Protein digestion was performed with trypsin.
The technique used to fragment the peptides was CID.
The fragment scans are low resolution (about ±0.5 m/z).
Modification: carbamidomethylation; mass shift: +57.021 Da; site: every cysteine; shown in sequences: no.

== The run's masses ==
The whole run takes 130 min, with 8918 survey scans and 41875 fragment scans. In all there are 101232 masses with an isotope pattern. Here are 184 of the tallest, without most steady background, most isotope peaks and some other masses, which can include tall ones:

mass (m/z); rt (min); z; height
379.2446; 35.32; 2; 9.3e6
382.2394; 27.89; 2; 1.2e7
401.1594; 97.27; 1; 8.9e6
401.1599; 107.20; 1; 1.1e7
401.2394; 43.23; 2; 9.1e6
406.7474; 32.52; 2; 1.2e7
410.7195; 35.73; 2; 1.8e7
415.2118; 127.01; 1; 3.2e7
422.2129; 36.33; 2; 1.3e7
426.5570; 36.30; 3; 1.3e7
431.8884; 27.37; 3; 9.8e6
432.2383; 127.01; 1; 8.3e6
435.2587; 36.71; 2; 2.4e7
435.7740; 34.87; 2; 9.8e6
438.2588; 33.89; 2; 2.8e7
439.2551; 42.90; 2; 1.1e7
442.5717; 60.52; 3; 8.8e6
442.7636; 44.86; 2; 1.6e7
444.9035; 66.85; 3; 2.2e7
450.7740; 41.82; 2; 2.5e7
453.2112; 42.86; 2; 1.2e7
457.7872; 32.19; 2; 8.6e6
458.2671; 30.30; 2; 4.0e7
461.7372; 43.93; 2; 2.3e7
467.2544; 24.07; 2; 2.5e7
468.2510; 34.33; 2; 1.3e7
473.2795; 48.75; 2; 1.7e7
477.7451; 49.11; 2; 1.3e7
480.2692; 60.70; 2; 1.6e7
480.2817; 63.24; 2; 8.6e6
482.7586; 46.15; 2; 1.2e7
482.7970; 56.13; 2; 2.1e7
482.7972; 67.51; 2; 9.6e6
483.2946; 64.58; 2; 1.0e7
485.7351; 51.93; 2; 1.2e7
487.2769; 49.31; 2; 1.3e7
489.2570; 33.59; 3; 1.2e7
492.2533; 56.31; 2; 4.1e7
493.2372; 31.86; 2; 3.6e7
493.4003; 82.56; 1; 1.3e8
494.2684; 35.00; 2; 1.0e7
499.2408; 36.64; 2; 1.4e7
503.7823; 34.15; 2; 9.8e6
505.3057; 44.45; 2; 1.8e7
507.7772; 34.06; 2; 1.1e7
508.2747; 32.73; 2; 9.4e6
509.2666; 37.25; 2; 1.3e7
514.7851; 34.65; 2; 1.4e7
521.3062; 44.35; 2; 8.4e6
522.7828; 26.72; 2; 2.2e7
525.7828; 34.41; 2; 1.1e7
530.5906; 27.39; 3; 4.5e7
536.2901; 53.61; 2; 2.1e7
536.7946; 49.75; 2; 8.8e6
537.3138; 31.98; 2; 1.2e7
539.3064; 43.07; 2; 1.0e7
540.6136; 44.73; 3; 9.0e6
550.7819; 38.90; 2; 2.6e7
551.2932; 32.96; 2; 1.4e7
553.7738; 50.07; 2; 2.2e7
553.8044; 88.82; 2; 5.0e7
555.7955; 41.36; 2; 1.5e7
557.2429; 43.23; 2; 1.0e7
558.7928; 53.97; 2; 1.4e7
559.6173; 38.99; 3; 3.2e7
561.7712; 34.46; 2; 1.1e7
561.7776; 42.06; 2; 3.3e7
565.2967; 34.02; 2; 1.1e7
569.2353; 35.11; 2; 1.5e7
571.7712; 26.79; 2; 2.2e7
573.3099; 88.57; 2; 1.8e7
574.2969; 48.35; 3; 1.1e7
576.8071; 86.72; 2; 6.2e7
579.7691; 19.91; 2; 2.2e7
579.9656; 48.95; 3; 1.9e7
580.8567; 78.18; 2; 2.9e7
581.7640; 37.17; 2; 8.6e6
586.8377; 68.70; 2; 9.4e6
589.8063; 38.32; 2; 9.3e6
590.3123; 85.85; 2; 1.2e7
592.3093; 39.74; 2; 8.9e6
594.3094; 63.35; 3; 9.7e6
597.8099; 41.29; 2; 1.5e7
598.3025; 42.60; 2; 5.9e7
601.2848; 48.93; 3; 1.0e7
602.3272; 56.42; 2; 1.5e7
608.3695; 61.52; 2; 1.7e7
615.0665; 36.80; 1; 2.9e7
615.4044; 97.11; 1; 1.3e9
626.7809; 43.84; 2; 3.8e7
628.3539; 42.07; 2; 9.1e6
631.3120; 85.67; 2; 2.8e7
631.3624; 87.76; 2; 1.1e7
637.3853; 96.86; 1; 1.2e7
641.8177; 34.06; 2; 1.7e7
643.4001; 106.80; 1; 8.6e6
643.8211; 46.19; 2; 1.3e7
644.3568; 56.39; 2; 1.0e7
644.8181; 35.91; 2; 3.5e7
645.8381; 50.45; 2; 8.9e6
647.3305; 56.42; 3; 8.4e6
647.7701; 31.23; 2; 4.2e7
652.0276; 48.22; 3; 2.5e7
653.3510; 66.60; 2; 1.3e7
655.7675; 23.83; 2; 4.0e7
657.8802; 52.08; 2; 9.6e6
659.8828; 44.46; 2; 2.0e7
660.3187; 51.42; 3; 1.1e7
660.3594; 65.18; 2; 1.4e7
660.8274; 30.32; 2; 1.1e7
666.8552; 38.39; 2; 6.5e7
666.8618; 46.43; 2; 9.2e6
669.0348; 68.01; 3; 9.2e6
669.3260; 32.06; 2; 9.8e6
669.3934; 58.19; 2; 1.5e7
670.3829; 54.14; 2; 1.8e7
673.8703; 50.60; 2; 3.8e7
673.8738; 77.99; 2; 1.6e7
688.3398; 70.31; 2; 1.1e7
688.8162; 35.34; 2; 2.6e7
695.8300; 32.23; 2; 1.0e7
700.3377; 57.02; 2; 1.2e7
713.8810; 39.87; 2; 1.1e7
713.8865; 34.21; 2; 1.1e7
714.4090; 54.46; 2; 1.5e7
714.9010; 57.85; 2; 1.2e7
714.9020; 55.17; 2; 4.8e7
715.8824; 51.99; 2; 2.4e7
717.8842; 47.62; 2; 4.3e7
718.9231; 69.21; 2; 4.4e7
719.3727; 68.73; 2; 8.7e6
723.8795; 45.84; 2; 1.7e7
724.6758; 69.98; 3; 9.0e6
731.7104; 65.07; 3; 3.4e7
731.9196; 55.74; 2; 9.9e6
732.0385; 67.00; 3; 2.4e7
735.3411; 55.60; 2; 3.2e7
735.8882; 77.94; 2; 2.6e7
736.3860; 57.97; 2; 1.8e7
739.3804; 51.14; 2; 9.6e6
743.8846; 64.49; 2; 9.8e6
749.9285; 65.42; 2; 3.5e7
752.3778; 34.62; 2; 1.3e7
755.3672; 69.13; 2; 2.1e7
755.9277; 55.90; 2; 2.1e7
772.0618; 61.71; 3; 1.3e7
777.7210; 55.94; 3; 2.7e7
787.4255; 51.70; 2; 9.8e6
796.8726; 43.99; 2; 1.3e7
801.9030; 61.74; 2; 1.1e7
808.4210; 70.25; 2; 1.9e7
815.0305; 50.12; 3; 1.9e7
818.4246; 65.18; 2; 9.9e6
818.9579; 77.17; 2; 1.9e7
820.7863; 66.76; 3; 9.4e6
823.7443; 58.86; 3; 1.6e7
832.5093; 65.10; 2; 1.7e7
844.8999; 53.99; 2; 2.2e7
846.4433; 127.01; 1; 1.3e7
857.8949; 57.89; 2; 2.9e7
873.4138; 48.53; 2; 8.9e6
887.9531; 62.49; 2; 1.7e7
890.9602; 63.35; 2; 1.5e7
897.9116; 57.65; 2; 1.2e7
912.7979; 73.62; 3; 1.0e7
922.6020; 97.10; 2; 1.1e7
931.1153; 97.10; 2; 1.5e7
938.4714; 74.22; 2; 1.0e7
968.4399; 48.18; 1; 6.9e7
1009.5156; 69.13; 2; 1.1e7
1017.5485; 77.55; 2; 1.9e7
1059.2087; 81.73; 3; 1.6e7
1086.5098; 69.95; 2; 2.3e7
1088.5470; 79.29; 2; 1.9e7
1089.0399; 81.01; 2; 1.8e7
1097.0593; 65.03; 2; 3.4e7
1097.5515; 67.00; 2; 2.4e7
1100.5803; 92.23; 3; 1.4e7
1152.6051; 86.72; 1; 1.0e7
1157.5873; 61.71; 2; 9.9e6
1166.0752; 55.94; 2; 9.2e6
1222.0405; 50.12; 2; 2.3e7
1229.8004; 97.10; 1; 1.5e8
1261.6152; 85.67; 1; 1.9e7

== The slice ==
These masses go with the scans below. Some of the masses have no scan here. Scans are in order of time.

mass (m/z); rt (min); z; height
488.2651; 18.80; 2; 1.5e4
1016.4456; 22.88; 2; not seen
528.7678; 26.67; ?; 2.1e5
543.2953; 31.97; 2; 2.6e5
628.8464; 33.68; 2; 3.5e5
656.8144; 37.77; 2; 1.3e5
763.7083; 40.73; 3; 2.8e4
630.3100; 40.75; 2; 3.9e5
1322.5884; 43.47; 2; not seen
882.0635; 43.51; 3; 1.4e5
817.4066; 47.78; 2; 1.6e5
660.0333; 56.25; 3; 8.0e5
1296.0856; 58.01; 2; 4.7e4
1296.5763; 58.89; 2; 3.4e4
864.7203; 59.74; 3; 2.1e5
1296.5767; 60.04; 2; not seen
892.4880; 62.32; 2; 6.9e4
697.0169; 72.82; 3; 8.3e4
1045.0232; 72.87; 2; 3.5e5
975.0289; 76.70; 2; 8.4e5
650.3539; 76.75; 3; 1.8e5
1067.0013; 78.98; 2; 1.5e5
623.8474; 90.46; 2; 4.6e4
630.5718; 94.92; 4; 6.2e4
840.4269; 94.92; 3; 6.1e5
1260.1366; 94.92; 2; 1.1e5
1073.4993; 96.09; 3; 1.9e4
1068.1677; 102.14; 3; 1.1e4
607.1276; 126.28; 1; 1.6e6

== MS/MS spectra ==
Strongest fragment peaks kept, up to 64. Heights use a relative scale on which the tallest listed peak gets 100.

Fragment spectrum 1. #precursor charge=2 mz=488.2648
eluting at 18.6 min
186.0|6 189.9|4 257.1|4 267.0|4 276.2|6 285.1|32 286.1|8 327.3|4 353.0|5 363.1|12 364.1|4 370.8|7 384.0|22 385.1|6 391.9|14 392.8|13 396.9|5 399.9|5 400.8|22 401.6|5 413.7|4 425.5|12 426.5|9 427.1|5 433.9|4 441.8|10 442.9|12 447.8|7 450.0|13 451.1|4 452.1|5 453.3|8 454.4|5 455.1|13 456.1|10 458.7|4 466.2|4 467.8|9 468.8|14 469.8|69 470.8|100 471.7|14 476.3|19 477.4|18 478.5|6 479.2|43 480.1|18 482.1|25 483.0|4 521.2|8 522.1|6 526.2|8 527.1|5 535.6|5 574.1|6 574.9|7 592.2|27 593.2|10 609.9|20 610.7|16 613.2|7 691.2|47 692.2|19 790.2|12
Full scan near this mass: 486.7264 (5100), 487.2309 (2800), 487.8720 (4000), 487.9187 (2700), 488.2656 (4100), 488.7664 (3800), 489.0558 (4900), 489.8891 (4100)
Peak labels:
y2 276.2
y3 363.1
y4 450.0
y5 521.2
y6 592.2
y7 691.2
y8 790.2
b2 186.0
b3 285.1
b4 384.0
b5 455.1
b6 526.2
b7 613.2
y6-H2O 574.1
b3-H2O 267.0
a3 257.1
a5 427.1
p-H2O 2+ 479.2
b4 iso1 385.1
y4 iso1 451.1
y6 iso1 593.2
y7 iso1 692.2
Best match: NAVVAASSTR, probability 99%

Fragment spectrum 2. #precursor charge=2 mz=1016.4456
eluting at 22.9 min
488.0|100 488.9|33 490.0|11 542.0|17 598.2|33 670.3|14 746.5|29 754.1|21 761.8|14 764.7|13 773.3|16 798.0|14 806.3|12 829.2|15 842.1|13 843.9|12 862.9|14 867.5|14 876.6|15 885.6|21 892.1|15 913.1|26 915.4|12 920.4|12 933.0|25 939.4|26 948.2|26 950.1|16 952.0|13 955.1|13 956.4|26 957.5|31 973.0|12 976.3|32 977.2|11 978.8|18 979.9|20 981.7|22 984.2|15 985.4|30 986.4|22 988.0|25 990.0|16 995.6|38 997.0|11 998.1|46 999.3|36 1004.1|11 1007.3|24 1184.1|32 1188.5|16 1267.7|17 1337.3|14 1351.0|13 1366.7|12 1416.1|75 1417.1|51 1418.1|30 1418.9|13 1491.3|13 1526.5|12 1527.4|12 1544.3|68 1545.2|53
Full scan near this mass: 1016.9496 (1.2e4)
Peak labels:
y5 488.0
b5 542.0
b6 670.3
b7 798.0
b8 913.1
b12 1416.1
b13 1544.3
b13-H2O 1526.5
p-H2O 2+ 1007.3
y5 iso1 488.9
b12 iso1 1417.1
b13-H2O iso1 1527.4
b13 iso1 1545.2
Best match: APEEDKKDVECDQPPSST, probability 90%

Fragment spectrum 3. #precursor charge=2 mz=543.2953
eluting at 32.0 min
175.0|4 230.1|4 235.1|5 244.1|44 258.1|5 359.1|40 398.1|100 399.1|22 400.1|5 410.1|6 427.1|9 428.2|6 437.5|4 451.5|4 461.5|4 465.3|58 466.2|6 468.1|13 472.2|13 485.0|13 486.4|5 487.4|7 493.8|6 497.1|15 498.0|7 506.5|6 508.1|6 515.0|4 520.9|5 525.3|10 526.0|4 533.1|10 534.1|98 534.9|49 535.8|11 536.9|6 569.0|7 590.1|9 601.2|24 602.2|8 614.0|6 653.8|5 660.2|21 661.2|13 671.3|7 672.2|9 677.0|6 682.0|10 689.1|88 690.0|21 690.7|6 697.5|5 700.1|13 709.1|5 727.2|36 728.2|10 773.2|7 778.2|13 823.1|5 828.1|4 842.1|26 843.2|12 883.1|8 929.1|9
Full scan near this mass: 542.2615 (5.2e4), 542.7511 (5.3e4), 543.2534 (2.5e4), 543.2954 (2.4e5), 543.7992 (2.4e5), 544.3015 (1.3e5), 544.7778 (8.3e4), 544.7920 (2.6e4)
Peak labels:
y2 244.1
y3 359.1
y4 472.2
y5 601.2
y6 700.1
y8 929.1
y8 2+ 465.3
b3 258.1
b5 485.0
b6 614.0
b7 727.2
b8 842.1
b5-NH3 468.1
b7-H2O 709.1
a3 230.1
p-H2O 2+ 534.1
y5 iso1 602.2
b7 iso1 728.2
b8 iso1 843.2
Best match: GVTQVEIDPK, probability 99%

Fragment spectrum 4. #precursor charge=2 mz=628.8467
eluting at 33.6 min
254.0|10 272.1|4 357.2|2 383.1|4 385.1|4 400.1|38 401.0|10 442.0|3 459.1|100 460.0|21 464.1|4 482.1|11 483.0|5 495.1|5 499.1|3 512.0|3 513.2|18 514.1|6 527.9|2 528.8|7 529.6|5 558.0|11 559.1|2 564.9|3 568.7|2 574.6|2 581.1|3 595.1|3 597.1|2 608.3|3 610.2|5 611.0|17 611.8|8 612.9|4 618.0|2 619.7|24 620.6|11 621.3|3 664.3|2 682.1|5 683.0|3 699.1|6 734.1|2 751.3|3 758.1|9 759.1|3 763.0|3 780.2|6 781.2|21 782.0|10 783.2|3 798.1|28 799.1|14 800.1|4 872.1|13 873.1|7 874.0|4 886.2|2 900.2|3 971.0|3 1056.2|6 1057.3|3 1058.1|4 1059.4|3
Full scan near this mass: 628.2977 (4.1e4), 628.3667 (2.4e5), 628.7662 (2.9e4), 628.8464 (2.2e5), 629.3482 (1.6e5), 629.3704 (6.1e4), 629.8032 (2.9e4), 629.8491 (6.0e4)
Peak labels:
y5 459.1
y6 558.0
y8 758.1
y9 872.1
y11 1056.2
b4 385.1
b5 499.1
b7 699.1
b8 798.1
y5-NH3 442.0
b3-H2O 254.0
b5-NH3 482.1
b6-H2O 610.2
b7-NH3 682.1
b8-H2O 780.2
b8-NH3 781.2
b6-NH3 or y7-H2O 611.0
p-H2O 2+ 619.7
y5 iso1 460.0
y6 iso1 559.1
b7-NH3 iso1 683.0
y8 iso1 759.1
b8-NH3 iso1 782.0
b8 iso1 799.1
y9 iso1 873.1
y11 iso1 1057.3
Best match: VTALNEAVPGSAK, probability 99%

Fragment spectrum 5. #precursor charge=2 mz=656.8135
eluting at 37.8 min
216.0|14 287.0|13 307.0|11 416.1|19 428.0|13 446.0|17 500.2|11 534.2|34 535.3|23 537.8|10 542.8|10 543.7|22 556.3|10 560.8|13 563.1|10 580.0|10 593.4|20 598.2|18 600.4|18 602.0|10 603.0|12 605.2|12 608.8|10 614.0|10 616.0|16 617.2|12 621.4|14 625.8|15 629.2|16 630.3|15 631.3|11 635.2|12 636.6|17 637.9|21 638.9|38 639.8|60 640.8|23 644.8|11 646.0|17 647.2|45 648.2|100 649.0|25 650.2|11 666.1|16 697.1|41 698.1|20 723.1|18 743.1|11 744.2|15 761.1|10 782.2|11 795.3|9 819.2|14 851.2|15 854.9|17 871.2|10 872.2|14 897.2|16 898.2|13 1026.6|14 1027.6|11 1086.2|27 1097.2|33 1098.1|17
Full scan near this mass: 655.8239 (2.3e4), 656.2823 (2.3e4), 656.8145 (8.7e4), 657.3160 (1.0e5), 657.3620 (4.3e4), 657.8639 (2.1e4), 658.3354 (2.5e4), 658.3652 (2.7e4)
Peak labels:
y2 307.0
y4 534.2
y5 697.1
y7 897.2
y8 1026.6
y9 1097.2
b2 216.0
b3 287.0
b4 416.1
b6 616.0
b6-H2O 598.2
y5 iso1 698.1
y8 iso1 1027.6
y9 iso1 1098.1
Best match: SQAESLYNLCK, probability 75% / SQAESIYNLCK, probability 20%

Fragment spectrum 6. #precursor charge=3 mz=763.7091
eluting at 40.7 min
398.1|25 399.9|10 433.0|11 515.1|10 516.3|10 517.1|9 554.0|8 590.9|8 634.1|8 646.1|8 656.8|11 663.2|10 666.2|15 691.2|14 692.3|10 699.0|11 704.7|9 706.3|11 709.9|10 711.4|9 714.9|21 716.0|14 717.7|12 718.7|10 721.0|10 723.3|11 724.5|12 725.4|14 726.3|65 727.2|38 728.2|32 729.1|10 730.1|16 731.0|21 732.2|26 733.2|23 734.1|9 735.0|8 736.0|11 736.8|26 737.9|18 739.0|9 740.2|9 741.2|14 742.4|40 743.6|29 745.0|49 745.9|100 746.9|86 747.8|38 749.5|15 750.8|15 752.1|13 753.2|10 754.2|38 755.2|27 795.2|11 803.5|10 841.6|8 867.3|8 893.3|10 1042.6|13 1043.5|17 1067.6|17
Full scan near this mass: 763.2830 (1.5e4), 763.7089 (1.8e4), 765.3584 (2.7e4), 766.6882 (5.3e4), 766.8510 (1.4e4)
Peak labels: -
Best match: unknown

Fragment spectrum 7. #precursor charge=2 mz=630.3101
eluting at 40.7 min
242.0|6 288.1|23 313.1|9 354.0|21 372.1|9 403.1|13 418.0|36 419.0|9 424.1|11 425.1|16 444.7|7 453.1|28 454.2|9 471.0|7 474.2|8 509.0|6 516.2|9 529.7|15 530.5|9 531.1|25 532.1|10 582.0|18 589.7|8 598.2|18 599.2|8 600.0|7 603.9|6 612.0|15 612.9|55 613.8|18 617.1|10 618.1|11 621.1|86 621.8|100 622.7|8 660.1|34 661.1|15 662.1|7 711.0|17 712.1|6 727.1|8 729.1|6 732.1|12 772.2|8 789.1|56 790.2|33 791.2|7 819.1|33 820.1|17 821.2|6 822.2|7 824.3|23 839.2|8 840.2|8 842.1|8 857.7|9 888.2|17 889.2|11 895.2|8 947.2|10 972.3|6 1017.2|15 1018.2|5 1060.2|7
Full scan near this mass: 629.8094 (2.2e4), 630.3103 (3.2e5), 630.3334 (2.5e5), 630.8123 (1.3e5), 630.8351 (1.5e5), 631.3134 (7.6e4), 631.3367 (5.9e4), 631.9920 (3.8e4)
Peak labels:
y3 418.0
y4 531.1
y5 660.1
y6 789.1
y7 888.2
y7 2+ 444.7
y8 1017.2
y8 2+ 509.0
b3 372.1
b4 471.0
b5 600.0
b6 729.1
b7 842.1
y6-NH3 772.2
b3-H2O 354.0
b4-H2O 453.1
b5-H2O 582.0
b6-H2O 711.0
p-H2O 2+ 621.1
y3 iso1 419.0
b4-H2O iso1 454.2
y4 iso1 532.1
y5 iso1 661.1
b6-H2O iso1 712.1
y6 iso1 790.2
y7 iso1 889.2
y8 iso1 1018.2
Best match: ELEVEELNER, probability 99%

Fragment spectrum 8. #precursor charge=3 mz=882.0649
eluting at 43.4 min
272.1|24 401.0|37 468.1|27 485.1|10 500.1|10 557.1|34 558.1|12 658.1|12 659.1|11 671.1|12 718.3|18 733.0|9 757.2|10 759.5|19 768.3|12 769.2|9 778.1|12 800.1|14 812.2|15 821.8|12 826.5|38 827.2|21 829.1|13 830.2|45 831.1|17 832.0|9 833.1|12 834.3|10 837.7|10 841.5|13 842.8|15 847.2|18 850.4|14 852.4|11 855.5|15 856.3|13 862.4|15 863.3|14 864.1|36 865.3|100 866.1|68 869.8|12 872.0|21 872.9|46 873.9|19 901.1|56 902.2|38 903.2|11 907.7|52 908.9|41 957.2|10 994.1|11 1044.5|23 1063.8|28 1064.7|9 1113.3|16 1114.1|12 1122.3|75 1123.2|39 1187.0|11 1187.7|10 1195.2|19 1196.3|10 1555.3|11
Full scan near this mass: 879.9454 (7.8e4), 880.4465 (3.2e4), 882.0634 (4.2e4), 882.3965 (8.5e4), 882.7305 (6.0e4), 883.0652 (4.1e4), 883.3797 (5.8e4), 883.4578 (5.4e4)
Peak labels:
y2 272.1
y3 401.0
y4 500.1
y13 2+ 759.5
y16 2+ 907.7
b9 830.2
b10 901.1
b22 2+ 1122.3
b23 2+ 1187.0
b5-H2O 468.1
b9-H2O 812.2
b21-H2O 2+ 1063.8
y5 or b6 557.1
y6 or b7 658.1
b17 2+ or y15 2+ 872.0
y18 2+ or b19 2+ 994.1
y19 2+ or b20 2+ 1044.5
y10-NH3 or b22-H2O 2+ 1113.3
b9 iso1 831.1
Best match: TEPSAATTAAPEEEEEVDETGVEPR, probability 90%

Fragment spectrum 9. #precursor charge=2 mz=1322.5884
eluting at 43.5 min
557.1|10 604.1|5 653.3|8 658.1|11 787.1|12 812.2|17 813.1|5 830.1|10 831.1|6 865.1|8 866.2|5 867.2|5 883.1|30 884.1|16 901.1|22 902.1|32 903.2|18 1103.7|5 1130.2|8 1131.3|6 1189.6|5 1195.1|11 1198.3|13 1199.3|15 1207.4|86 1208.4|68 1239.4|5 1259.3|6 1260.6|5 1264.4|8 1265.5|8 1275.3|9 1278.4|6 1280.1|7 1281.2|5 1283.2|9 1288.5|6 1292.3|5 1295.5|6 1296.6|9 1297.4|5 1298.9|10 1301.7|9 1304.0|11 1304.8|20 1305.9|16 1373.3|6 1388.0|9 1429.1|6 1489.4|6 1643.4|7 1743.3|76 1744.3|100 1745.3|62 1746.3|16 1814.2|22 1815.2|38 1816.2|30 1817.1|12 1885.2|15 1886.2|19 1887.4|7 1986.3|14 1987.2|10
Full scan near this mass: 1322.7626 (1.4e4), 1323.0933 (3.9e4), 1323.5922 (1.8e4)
Peak labels:
y7 787.1
y8 902.1
y10 1130.2
y11 1259.3
y23 2+ 1207.4
b9 830.1
b10 901.1
b16 1643.4
y23-H2O 2+ 1198.3
b9-H2O 812.2
b10-H2O 883.1
b13-NH3 1239.4
b6 or y5 557.1
b7 or y6 658.1
b9-H2O iso1 813.1
b9 iso1 831.1
b10-H2O iso1 884.1
y8 iso1 903.2
y10 iso1 1131.3
Best match: TEPSAATTAAPEEEEEVDETGVEPR, probability 99%

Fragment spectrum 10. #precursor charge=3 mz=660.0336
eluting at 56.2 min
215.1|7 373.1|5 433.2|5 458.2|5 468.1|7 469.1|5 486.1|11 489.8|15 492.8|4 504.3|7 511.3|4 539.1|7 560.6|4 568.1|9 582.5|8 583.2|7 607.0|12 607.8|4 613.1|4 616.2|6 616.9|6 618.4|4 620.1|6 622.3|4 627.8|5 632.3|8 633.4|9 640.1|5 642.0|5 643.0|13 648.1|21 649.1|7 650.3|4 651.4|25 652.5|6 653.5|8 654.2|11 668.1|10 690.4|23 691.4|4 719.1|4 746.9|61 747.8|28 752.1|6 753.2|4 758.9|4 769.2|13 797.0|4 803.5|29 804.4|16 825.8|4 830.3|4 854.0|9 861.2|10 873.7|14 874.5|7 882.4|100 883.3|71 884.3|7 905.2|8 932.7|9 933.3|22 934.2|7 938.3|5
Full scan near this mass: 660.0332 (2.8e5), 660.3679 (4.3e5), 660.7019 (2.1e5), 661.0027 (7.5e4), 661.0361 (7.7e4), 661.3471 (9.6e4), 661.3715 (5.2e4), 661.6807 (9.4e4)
Peak labels:
y9 2+ 504.3
y10 2+ 568.1
y12 2+ 690.4
y13 2+ 746.9
y14 2+ 803.5
y15 2+ 854.0
y16 2+ 882.4
y17 2+ 933.3
b2 215.1
b14 2+ 752.1
y16-H2O 2+ 873.7
b5 or b9 2+ 486.1
p-H2O 3+ 654.2
Best match: ITGTIIDEQPLAIHTIDK, probability 99%

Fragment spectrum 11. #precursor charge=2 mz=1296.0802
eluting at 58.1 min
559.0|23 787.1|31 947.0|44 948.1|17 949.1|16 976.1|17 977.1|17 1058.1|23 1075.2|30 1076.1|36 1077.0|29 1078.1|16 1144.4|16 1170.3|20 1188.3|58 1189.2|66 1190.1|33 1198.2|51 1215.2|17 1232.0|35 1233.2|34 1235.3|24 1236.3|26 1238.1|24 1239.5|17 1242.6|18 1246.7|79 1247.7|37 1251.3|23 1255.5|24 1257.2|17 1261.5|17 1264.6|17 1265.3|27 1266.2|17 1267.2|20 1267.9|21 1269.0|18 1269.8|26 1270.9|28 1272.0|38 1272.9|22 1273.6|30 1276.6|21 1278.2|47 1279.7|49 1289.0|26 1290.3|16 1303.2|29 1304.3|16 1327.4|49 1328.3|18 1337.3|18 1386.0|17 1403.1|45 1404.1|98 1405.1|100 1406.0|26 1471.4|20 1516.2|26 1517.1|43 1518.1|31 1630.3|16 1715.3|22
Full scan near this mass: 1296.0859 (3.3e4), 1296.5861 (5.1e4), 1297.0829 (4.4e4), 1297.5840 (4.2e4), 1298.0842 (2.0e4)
Peak labels:
y8 787.1
y9 947.0
y10 1076.1
y12 1232.0
y13 1289.0
y14 1403.1
y15 1516.2
y23 2+ 1198.2
y24 2+ 1246.7
b10 1075.2
b11 1188.3
y12-NH3 1215.2
b11-H2O 1170.3
y5 or a6 559.0
b10-NH3 or y10-H2O 1058.1
y9 iso1 948.1
y10 iso1 1077.0
Best match: VPGYGLCTNIINGGVECGGNGPDDR, probability 90%

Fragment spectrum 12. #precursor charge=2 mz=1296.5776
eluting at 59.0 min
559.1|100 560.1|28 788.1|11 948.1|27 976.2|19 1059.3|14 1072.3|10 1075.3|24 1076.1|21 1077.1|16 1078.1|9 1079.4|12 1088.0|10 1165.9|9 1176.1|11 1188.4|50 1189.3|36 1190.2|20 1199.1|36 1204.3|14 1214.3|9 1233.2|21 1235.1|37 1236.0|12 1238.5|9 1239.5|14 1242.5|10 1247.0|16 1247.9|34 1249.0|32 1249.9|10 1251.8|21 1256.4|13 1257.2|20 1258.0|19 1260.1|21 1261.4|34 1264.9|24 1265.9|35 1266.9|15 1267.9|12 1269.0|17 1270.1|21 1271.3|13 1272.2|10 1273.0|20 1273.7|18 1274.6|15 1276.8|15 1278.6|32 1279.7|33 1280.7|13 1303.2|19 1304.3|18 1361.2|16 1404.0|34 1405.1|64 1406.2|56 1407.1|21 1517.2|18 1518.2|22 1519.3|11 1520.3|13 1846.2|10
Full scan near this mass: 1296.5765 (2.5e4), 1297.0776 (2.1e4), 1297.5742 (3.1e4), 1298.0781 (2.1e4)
Compared with scan 11, the neutral mass is about 0.99 Da heavier. The peaks in common include scan 11's b10, b11 and y24 2+.
Peak labels:
y5 559.1
y8 788.1
y9 948.1
y11 1176.1
y12 1233.2
y24 2+ 1247.0
b10 1075.3
b11 1188.4
y5 iso1 560.1
b11 iso1 1189.3
Best match: VPGYGLCTNIINGGVECGGN[+0.9840]GPDDR, probability 65%

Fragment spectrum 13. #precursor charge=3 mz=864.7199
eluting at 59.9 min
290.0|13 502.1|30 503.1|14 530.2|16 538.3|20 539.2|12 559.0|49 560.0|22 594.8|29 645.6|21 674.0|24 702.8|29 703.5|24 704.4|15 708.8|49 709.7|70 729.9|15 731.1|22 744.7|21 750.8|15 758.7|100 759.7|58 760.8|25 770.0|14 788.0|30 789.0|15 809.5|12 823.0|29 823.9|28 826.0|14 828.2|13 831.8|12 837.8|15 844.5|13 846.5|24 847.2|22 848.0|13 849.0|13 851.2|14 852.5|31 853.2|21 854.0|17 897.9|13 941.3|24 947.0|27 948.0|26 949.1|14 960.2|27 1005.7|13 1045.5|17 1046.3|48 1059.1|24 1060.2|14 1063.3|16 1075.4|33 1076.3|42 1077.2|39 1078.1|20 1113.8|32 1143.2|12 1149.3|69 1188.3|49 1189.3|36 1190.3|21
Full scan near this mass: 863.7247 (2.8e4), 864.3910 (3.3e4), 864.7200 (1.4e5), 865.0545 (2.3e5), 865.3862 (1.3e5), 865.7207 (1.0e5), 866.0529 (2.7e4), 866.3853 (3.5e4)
Peak labels:
y2 290.0
y4 502.1
y5 559.0
y6 674.0
y7 731.1
y8 788.0
y13 2+ 645.6
y14 2+ 702.8
b10 1075.4
b11 1188.3
b14 2+ 708.8
b15 2+ 758.7
b16 2+ 823.0
b21 2+ 1046.3
y8-H2O 770.0
y4 iso1 503.1
y5 iso1 560.0
y8 iso1 789.0
b11 iso1 1189.3
Best match: VPGYGLCTNIINGGVECGGN[+0.9840]GPDDR, probability 90%

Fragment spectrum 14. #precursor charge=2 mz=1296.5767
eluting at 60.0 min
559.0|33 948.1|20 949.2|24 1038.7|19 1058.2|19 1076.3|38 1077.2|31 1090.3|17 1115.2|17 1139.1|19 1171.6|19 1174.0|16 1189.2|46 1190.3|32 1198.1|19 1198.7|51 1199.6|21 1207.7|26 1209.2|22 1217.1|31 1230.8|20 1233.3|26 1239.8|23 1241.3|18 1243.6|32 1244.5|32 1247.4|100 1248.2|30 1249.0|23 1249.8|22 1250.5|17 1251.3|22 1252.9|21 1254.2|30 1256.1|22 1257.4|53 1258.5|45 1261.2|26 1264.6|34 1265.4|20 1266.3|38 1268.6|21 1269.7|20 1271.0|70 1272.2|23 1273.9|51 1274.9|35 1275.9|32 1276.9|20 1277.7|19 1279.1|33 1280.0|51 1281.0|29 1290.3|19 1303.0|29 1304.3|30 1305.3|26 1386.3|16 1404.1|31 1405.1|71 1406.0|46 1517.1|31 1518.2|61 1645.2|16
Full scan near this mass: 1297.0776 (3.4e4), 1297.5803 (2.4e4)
Peak labels: -
Best match: unknown

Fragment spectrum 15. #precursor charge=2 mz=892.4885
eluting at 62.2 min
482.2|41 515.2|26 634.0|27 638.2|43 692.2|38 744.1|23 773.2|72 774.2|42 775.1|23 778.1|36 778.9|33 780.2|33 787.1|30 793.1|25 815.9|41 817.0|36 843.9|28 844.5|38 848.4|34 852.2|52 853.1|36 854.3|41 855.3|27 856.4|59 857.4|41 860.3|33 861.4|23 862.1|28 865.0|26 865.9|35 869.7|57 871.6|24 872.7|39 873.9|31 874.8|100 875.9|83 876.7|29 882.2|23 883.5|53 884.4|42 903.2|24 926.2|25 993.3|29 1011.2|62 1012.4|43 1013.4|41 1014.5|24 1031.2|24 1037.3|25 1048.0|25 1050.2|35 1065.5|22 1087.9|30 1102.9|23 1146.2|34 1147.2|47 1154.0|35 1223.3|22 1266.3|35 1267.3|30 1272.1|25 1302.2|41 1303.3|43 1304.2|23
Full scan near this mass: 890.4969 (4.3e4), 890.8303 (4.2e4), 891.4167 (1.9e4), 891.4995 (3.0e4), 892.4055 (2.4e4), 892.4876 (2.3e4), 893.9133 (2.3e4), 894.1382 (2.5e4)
Peak labels:
y7 773.2
y10 1146.2
b5 482.2
b7 638.2
b9 882.2
b10-H2O 993.3
p-H2O 2+ 883.5
y7 iso1 774.2
Best match: AIIAIGVDEEPSTEVLK, probability 90%

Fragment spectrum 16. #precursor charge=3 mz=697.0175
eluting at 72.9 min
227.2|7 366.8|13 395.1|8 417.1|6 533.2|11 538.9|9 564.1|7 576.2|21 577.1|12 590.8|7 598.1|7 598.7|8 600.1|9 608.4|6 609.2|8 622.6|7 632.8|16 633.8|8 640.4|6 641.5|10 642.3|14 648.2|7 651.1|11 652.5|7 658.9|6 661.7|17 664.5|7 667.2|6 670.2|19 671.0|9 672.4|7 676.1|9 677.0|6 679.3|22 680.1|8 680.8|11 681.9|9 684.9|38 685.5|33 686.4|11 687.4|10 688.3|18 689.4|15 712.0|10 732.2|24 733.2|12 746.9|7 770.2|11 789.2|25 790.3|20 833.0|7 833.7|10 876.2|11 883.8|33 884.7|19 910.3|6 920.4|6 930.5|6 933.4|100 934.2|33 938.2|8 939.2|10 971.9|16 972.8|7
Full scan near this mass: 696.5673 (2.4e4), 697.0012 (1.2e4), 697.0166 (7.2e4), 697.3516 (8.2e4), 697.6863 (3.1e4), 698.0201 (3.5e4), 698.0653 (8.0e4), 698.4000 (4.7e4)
Peak labels:
y4 417.1
y5 564.1
y7 732.2
y7 2+ 366.8
y8 789.2
y8 2+ 395.1
y9 876.2
y11 2+ 533.2
y12 2+ 576.2
y13 2+ 632.8
b7 712.0
b9 938.2
b13 2+ 651.1
b14 2+ 679.3
b14-H2O 2+ 670.2
y7 iso1 733.2
Best match: TSYGFGVLLSSTSGPAFNAGR, probability 90%

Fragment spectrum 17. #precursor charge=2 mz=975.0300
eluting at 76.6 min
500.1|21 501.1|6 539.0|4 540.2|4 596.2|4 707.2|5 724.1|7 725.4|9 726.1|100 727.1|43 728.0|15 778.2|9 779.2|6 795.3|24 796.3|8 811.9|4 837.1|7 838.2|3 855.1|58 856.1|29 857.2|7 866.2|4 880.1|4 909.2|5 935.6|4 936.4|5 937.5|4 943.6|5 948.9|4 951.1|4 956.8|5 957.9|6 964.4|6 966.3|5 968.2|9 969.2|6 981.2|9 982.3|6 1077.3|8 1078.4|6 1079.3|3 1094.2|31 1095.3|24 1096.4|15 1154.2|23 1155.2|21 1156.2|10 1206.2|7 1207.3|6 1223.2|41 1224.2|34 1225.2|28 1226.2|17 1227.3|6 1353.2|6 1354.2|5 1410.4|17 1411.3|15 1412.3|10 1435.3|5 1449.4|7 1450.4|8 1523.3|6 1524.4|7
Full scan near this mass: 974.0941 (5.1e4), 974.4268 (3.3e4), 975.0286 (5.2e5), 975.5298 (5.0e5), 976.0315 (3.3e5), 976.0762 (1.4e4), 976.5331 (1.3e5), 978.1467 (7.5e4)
Peak labels:
y4 500.1
y6 726.1
y7 855.1
y8 968.2
y9 1154.2
y13 1410.4
y15 2+ 811.9
b5 539.0
b6 596.2
b8 724.1
b9 795.3
b10 981.2
b11 1094.2
b12 1223.2
b14 1449.4
y7-H2O 837.1
y8-NH3 951.1
b8-NH3 707.2
b9-NH3 778.2
b10-NH3 964.4
b11-NH3 1077.3
b12-NH3 1206.2
y4 iso1 501.1
y6 iso1 727.1
b9-NH3 iso1 779.2
b9 iso1 796.3
y7 iso1 856.1
y8 iso1 969.2
b10 iso1 982.3
b11-NH3 iso1 1078.4
b11 iso1 1095.3
y9 iso1 1155.2
b12 iso1 1224.2
y13 iso1 1411.3
b14 iso1 1450.4
Best match: LNVVLGGAAWLEPEPIDR, probability 99%

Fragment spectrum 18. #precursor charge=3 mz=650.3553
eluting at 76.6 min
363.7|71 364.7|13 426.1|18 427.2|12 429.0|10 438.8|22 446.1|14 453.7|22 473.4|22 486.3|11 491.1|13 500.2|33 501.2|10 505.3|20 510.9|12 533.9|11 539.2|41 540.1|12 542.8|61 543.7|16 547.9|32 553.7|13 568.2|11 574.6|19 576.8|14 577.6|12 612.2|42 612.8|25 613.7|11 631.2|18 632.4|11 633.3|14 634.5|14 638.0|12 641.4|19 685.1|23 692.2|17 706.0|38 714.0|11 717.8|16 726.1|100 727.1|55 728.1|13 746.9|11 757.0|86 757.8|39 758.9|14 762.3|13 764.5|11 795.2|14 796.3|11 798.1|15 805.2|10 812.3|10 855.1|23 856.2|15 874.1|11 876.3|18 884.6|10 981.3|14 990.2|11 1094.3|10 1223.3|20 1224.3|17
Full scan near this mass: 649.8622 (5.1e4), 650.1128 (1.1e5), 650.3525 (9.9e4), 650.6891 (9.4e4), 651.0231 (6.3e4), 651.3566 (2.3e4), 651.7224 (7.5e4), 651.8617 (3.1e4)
The same neutral mass as scan 17, at another charge and at about the same time. Shared peaks include that scan's b5, b9, b10, b11, y4, y6 and y7.
Peak labels:
y4 500.2
y6 726.1
y6 2+ 363.7
y7 855.1
y13 2+ 706.0
y14 2+ 762.3
b4 426.1
b5 539.2
b9 795.2
b10 981.3
b10 2+ 491.1
b11 1094.3
b11 2+ 547.9
b12 2+ 612.2
y4 iso1 501.2
b5 iso1 540.1
y6 iso1 727.1
y7 iso1 856.2
Best match: LNVVLGGAAWLEPEPIDR, probability 99%

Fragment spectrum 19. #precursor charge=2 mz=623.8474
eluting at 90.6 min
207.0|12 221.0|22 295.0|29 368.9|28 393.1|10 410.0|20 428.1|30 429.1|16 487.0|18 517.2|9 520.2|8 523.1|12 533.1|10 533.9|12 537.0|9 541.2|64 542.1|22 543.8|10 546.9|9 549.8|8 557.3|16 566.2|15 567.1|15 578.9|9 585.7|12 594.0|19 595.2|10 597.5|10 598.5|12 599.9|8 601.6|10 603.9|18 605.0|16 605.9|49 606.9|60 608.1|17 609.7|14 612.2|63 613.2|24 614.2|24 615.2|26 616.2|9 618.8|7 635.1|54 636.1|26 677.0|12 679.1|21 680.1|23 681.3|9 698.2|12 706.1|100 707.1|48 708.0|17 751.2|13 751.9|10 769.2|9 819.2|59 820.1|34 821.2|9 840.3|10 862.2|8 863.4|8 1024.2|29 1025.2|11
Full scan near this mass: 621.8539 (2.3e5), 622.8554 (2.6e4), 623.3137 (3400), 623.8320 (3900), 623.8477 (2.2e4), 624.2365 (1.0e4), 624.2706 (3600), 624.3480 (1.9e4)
Peak labels:
y6 635.1
y7 706.1
y8 819.2
b5 428.1
b6 541.2
b7 612.2
b9 840.3
y5-H2O 520.2
b5-H2O 410.0
b6-H2O 523.1
b6 iso1 542.1
b7 iso1 613.2
y6 iso1 636.1
y7 iso1 707.1
y8 iso1 820.1
Best match: GSIGIIAPMAIGF, probability 45%

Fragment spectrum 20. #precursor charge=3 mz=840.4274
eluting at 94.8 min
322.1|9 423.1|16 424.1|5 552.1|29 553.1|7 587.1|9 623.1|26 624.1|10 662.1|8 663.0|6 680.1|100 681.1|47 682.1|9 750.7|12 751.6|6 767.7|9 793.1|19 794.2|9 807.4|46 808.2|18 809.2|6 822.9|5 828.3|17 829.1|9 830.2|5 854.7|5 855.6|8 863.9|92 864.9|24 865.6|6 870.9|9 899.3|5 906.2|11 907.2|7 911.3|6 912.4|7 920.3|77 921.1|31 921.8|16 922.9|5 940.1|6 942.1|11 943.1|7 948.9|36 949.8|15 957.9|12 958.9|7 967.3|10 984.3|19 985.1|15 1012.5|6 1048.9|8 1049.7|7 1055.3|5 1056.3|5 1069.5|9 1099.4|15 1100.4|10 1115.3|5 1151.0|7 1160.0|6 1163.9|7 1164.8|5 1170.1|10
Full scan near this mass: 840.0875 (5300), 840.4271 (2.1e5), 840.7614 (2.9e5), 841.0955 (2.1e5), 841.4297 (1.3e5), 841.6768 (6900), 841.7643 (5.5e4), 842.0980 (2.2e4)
Peak labels:
y2 322.1
y3 423.1
y4 552.1
y5 623.1
y6 680.1
y7 793.1
y8 906.2
y19 2+ 967.3
y23 2+ 1160.0
b6 587.1
b10 942.1
b11 1055.3
b16 2+ 750.7
b17 2+ 807.4
b18 2+ 863.9
b19 2+ 920.3
b20 2+ 948.9
b21 2+ 984.3
b22 2+ 1048.9
b23 2+ 1099.4
y6-H2O 662.1
y19-H2O 2+ 957.9
y23-H2O 2+ 1151.0
b18-H2O 2+ 854.7
b19-H2O 2+ 911.3
b24-H2O 2+ 1163.9
y3 iso1 424.1
y4 iso1 553.1
y5 iso1 624.1
y6 iso1 681.1
y7 iso1 794.2
y8 iso1 907.2
b10 iso1 943.1
Best match: AEATDVANAVLDGSDAILLGAETFR, probability 99%

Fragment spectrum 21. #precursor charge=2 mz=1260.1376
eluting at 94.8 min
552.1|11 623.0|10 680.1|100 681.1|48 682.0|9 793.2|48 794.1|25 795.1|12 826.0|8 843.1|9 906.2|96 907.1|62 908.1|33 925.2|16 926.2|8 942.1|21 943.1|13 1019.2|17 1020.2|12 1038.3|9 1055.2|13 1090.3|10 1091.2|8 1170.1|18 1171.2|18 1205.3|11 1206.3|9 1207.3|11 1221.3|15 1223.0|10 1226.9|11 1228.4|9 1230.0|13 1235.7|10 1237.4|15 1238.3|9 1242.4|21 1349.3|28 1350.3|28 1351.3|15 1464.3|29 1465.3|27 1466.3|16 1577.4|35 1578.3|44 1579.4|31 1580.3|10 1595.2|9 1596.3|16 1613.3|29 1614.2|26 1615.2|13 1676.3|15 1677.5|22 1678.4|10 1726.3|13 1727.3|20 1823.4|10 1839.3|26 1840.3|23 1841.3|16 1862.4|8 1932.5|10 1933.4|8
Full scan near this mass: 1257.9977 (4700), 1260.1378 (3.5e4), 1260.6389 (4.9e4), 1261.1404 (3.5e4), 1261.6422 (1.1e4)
The same neutral mass as scan 20, at another charge and at about the same time. Shared peaks include scan 20's b10, b11, y4, y5, y6, y7 and y8.
Peak labels:
y4 552.1
y5 623.0
y6 680.1
y7 793.2
y8 906.2
y9 1019.2
y10 1090.3
y11 1205.3
y13 1349.3
y14 1464.3
y15 1577.4
b9 843.1
b10 942.1
b11 1055.2
b12 1170.1
b17 1613.3
b9-NH3 826.0
b10-NH3 925.2
b11-NH3 1038.3
y6 iso1 681.1
y7 iso1 794.1
y8 iso1 907.1
b10-NH3 iso1 926.2
b10 iso1 943.1
y9 iso1 1020.2
y10 iso1 1091.2
y11 iso1 1206.3
y13 iso1 1350.3
y14 iso1 1465.3
b17 iso1 1614.2
Best match: AEATDVANAVLDGSDAILLGAETFR, probability 99%

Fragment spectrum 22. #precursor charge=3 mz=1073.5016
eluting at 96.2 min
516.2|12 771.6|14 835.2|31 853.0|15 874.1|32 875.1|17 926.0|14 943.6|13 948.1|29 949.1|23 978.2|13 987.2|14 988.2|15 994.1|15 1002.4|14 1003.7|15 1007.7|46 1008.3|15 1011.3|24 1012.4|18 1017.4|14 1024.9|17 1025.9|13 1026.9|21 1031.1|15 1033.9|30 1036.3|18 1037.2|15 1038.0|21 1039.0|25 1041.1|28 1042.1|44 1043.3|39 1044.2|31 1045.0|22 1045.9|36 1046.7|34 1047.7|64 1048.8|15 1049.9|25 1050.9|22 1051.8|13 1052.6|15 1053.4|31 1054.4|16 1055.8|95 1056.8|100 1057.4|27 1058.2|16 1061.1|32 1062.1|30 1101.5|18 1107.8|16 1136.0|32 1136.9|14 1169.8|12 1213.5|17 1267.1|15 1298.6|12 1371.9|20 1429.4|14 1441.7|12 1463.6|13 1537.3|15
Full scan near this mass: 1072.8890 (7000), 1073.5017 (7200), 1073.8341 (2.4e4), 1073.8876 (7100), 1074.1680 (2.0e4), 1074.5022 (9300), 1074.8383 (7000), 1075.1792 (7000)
Peak labels:
y4 516.2
y8 874.1
y9 987.2
y21 2+ 1136.0
y25 2+ 1371.9
y26 2+ 1429.4
b7 835.2
b8 948.1
b9 1061.1
b27-H2O 2+ 1463.6
y8 iso1 875.1
Best match: [+42.0106]-ATM[+15.9949]NPFDLLGDNDNDDPSQLIESAAQLQK, probability 90%

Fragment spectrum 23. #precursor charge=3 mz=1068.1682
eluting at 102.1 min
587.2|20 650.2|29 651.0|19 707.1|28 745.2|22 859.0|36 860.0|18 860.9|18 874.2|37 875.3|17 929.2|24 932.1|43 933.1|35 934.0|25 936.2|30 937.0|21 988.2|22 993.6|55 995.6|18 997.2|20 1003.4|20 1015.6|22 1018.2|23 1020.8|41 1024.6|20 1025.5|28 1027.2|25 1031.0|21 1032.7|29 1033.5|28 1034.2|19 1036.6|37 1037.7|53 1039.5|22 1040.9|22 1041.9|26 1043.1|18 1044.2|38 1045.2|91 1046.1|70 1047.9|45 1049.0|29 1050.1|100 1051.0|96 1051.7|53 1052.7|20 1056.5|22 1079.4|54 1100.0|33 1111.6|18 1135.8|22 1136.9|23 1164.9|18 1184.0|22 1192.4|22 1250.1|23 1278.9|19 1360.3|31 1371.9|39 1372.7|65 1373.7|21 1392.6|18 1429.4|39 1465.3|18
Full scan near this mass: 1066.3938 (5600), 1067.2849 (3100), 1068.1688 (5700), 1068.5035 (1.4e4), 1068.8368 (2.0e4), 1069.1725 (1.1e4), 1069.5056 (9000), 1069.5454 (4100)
Compared with scan 22, the neutral mass is about 16.00 Da lighter. Recurring here: that scan's y8, y21 2+ and y25 2+. Moved by the same mass: scan 22's b8 to 932.1, b9 to 1045.2.
Peak labels:
y5 587.2
y7 745.2
y8 874.2
y17 2+ 936.2
y18 2+ 993.6
y20 2+ 1079.4
y21 2+ 1135.8
y22 2+ 1192.4
y23 2+ 1250.1
y25 2+ 1371.9
b8 932.1
b9 1045.2
b18 2+ 988.2
b19 2+ 1051.7
b21 2+ 1164.9
b9-H2O 1027.2
y26 2+ or b13-NH3 1429.4
y8 iso1 875.3
b9 iso1 1046.1
Best match: [+42.0106]-ATMNPFDLLGDNDNDDPSQLIESAAQLQK, probability 90%

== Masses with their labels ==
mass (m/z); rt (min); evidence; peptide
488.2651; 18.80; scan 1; NAVVAASSTR
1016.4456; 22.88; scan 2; APEEDKKDVECDQPPSST
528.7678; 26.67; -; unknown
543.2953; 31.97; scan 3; GVTQVEIDPK
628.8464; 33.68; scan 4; VTALNEAVPGSAK
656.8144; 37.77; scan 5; SQAESLYNLCK (I or L uncertain)
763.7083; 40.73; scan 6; unknown
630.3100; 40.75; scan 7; ELEVEELNER
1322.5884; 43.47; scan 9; TEPSAATTAAPEEEEEVDETGVEPR
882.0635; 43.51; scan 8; TEPSAATTAAPEEEEEVDETGVEPR
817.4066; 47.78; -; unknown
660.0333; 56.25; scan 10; ITGTIIDEQPLAIHTIDK
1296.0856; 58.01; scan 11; VPGYGLCTNIINGGVECGGNGPDDR
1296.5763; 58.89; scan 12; VPGYGLCTNIINGGVECGGN[+0.9840]GPDDR (uncertain)
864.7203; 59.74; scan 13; VPGYGLCTNIINGGVECGGN[+0.9840]GPDDR
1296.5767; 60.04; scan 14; unknown
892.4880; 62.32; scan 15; AIIAIGVDEEPSTEVLK
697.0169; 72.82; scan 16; TSYGFGVLLSSTSGPAFNAGR
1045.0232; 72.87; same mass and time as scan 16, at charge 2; TSYGFGVLLSSTSGPAFNAGR
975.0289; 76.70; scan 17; LNVVLGGAAWLEPEPIDR
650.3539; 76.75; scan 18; LNVVLGGAAWLEPEPIDR
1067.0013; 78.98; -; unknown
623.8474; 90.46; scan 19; GSIGIIAPMAIGF (only a guess)
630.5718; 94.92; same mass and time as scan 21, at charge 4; AEATDVANAVLDGSDAILLGAETFR
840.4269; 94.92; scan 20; AEATDVANAVLDGSDAILLGAETFR
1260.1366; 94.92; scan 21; AEATDVANAVLDGSDAILLGAETFR
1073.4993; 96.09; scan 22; [+42.0106]-ATM[+15.9949]NPFDLLGDNDNDDPSQLIESAAQLQK
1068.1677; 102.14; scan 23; [+42.0106]-ATMNPFDLLGDNDNDDPSQLIESAAQLQK
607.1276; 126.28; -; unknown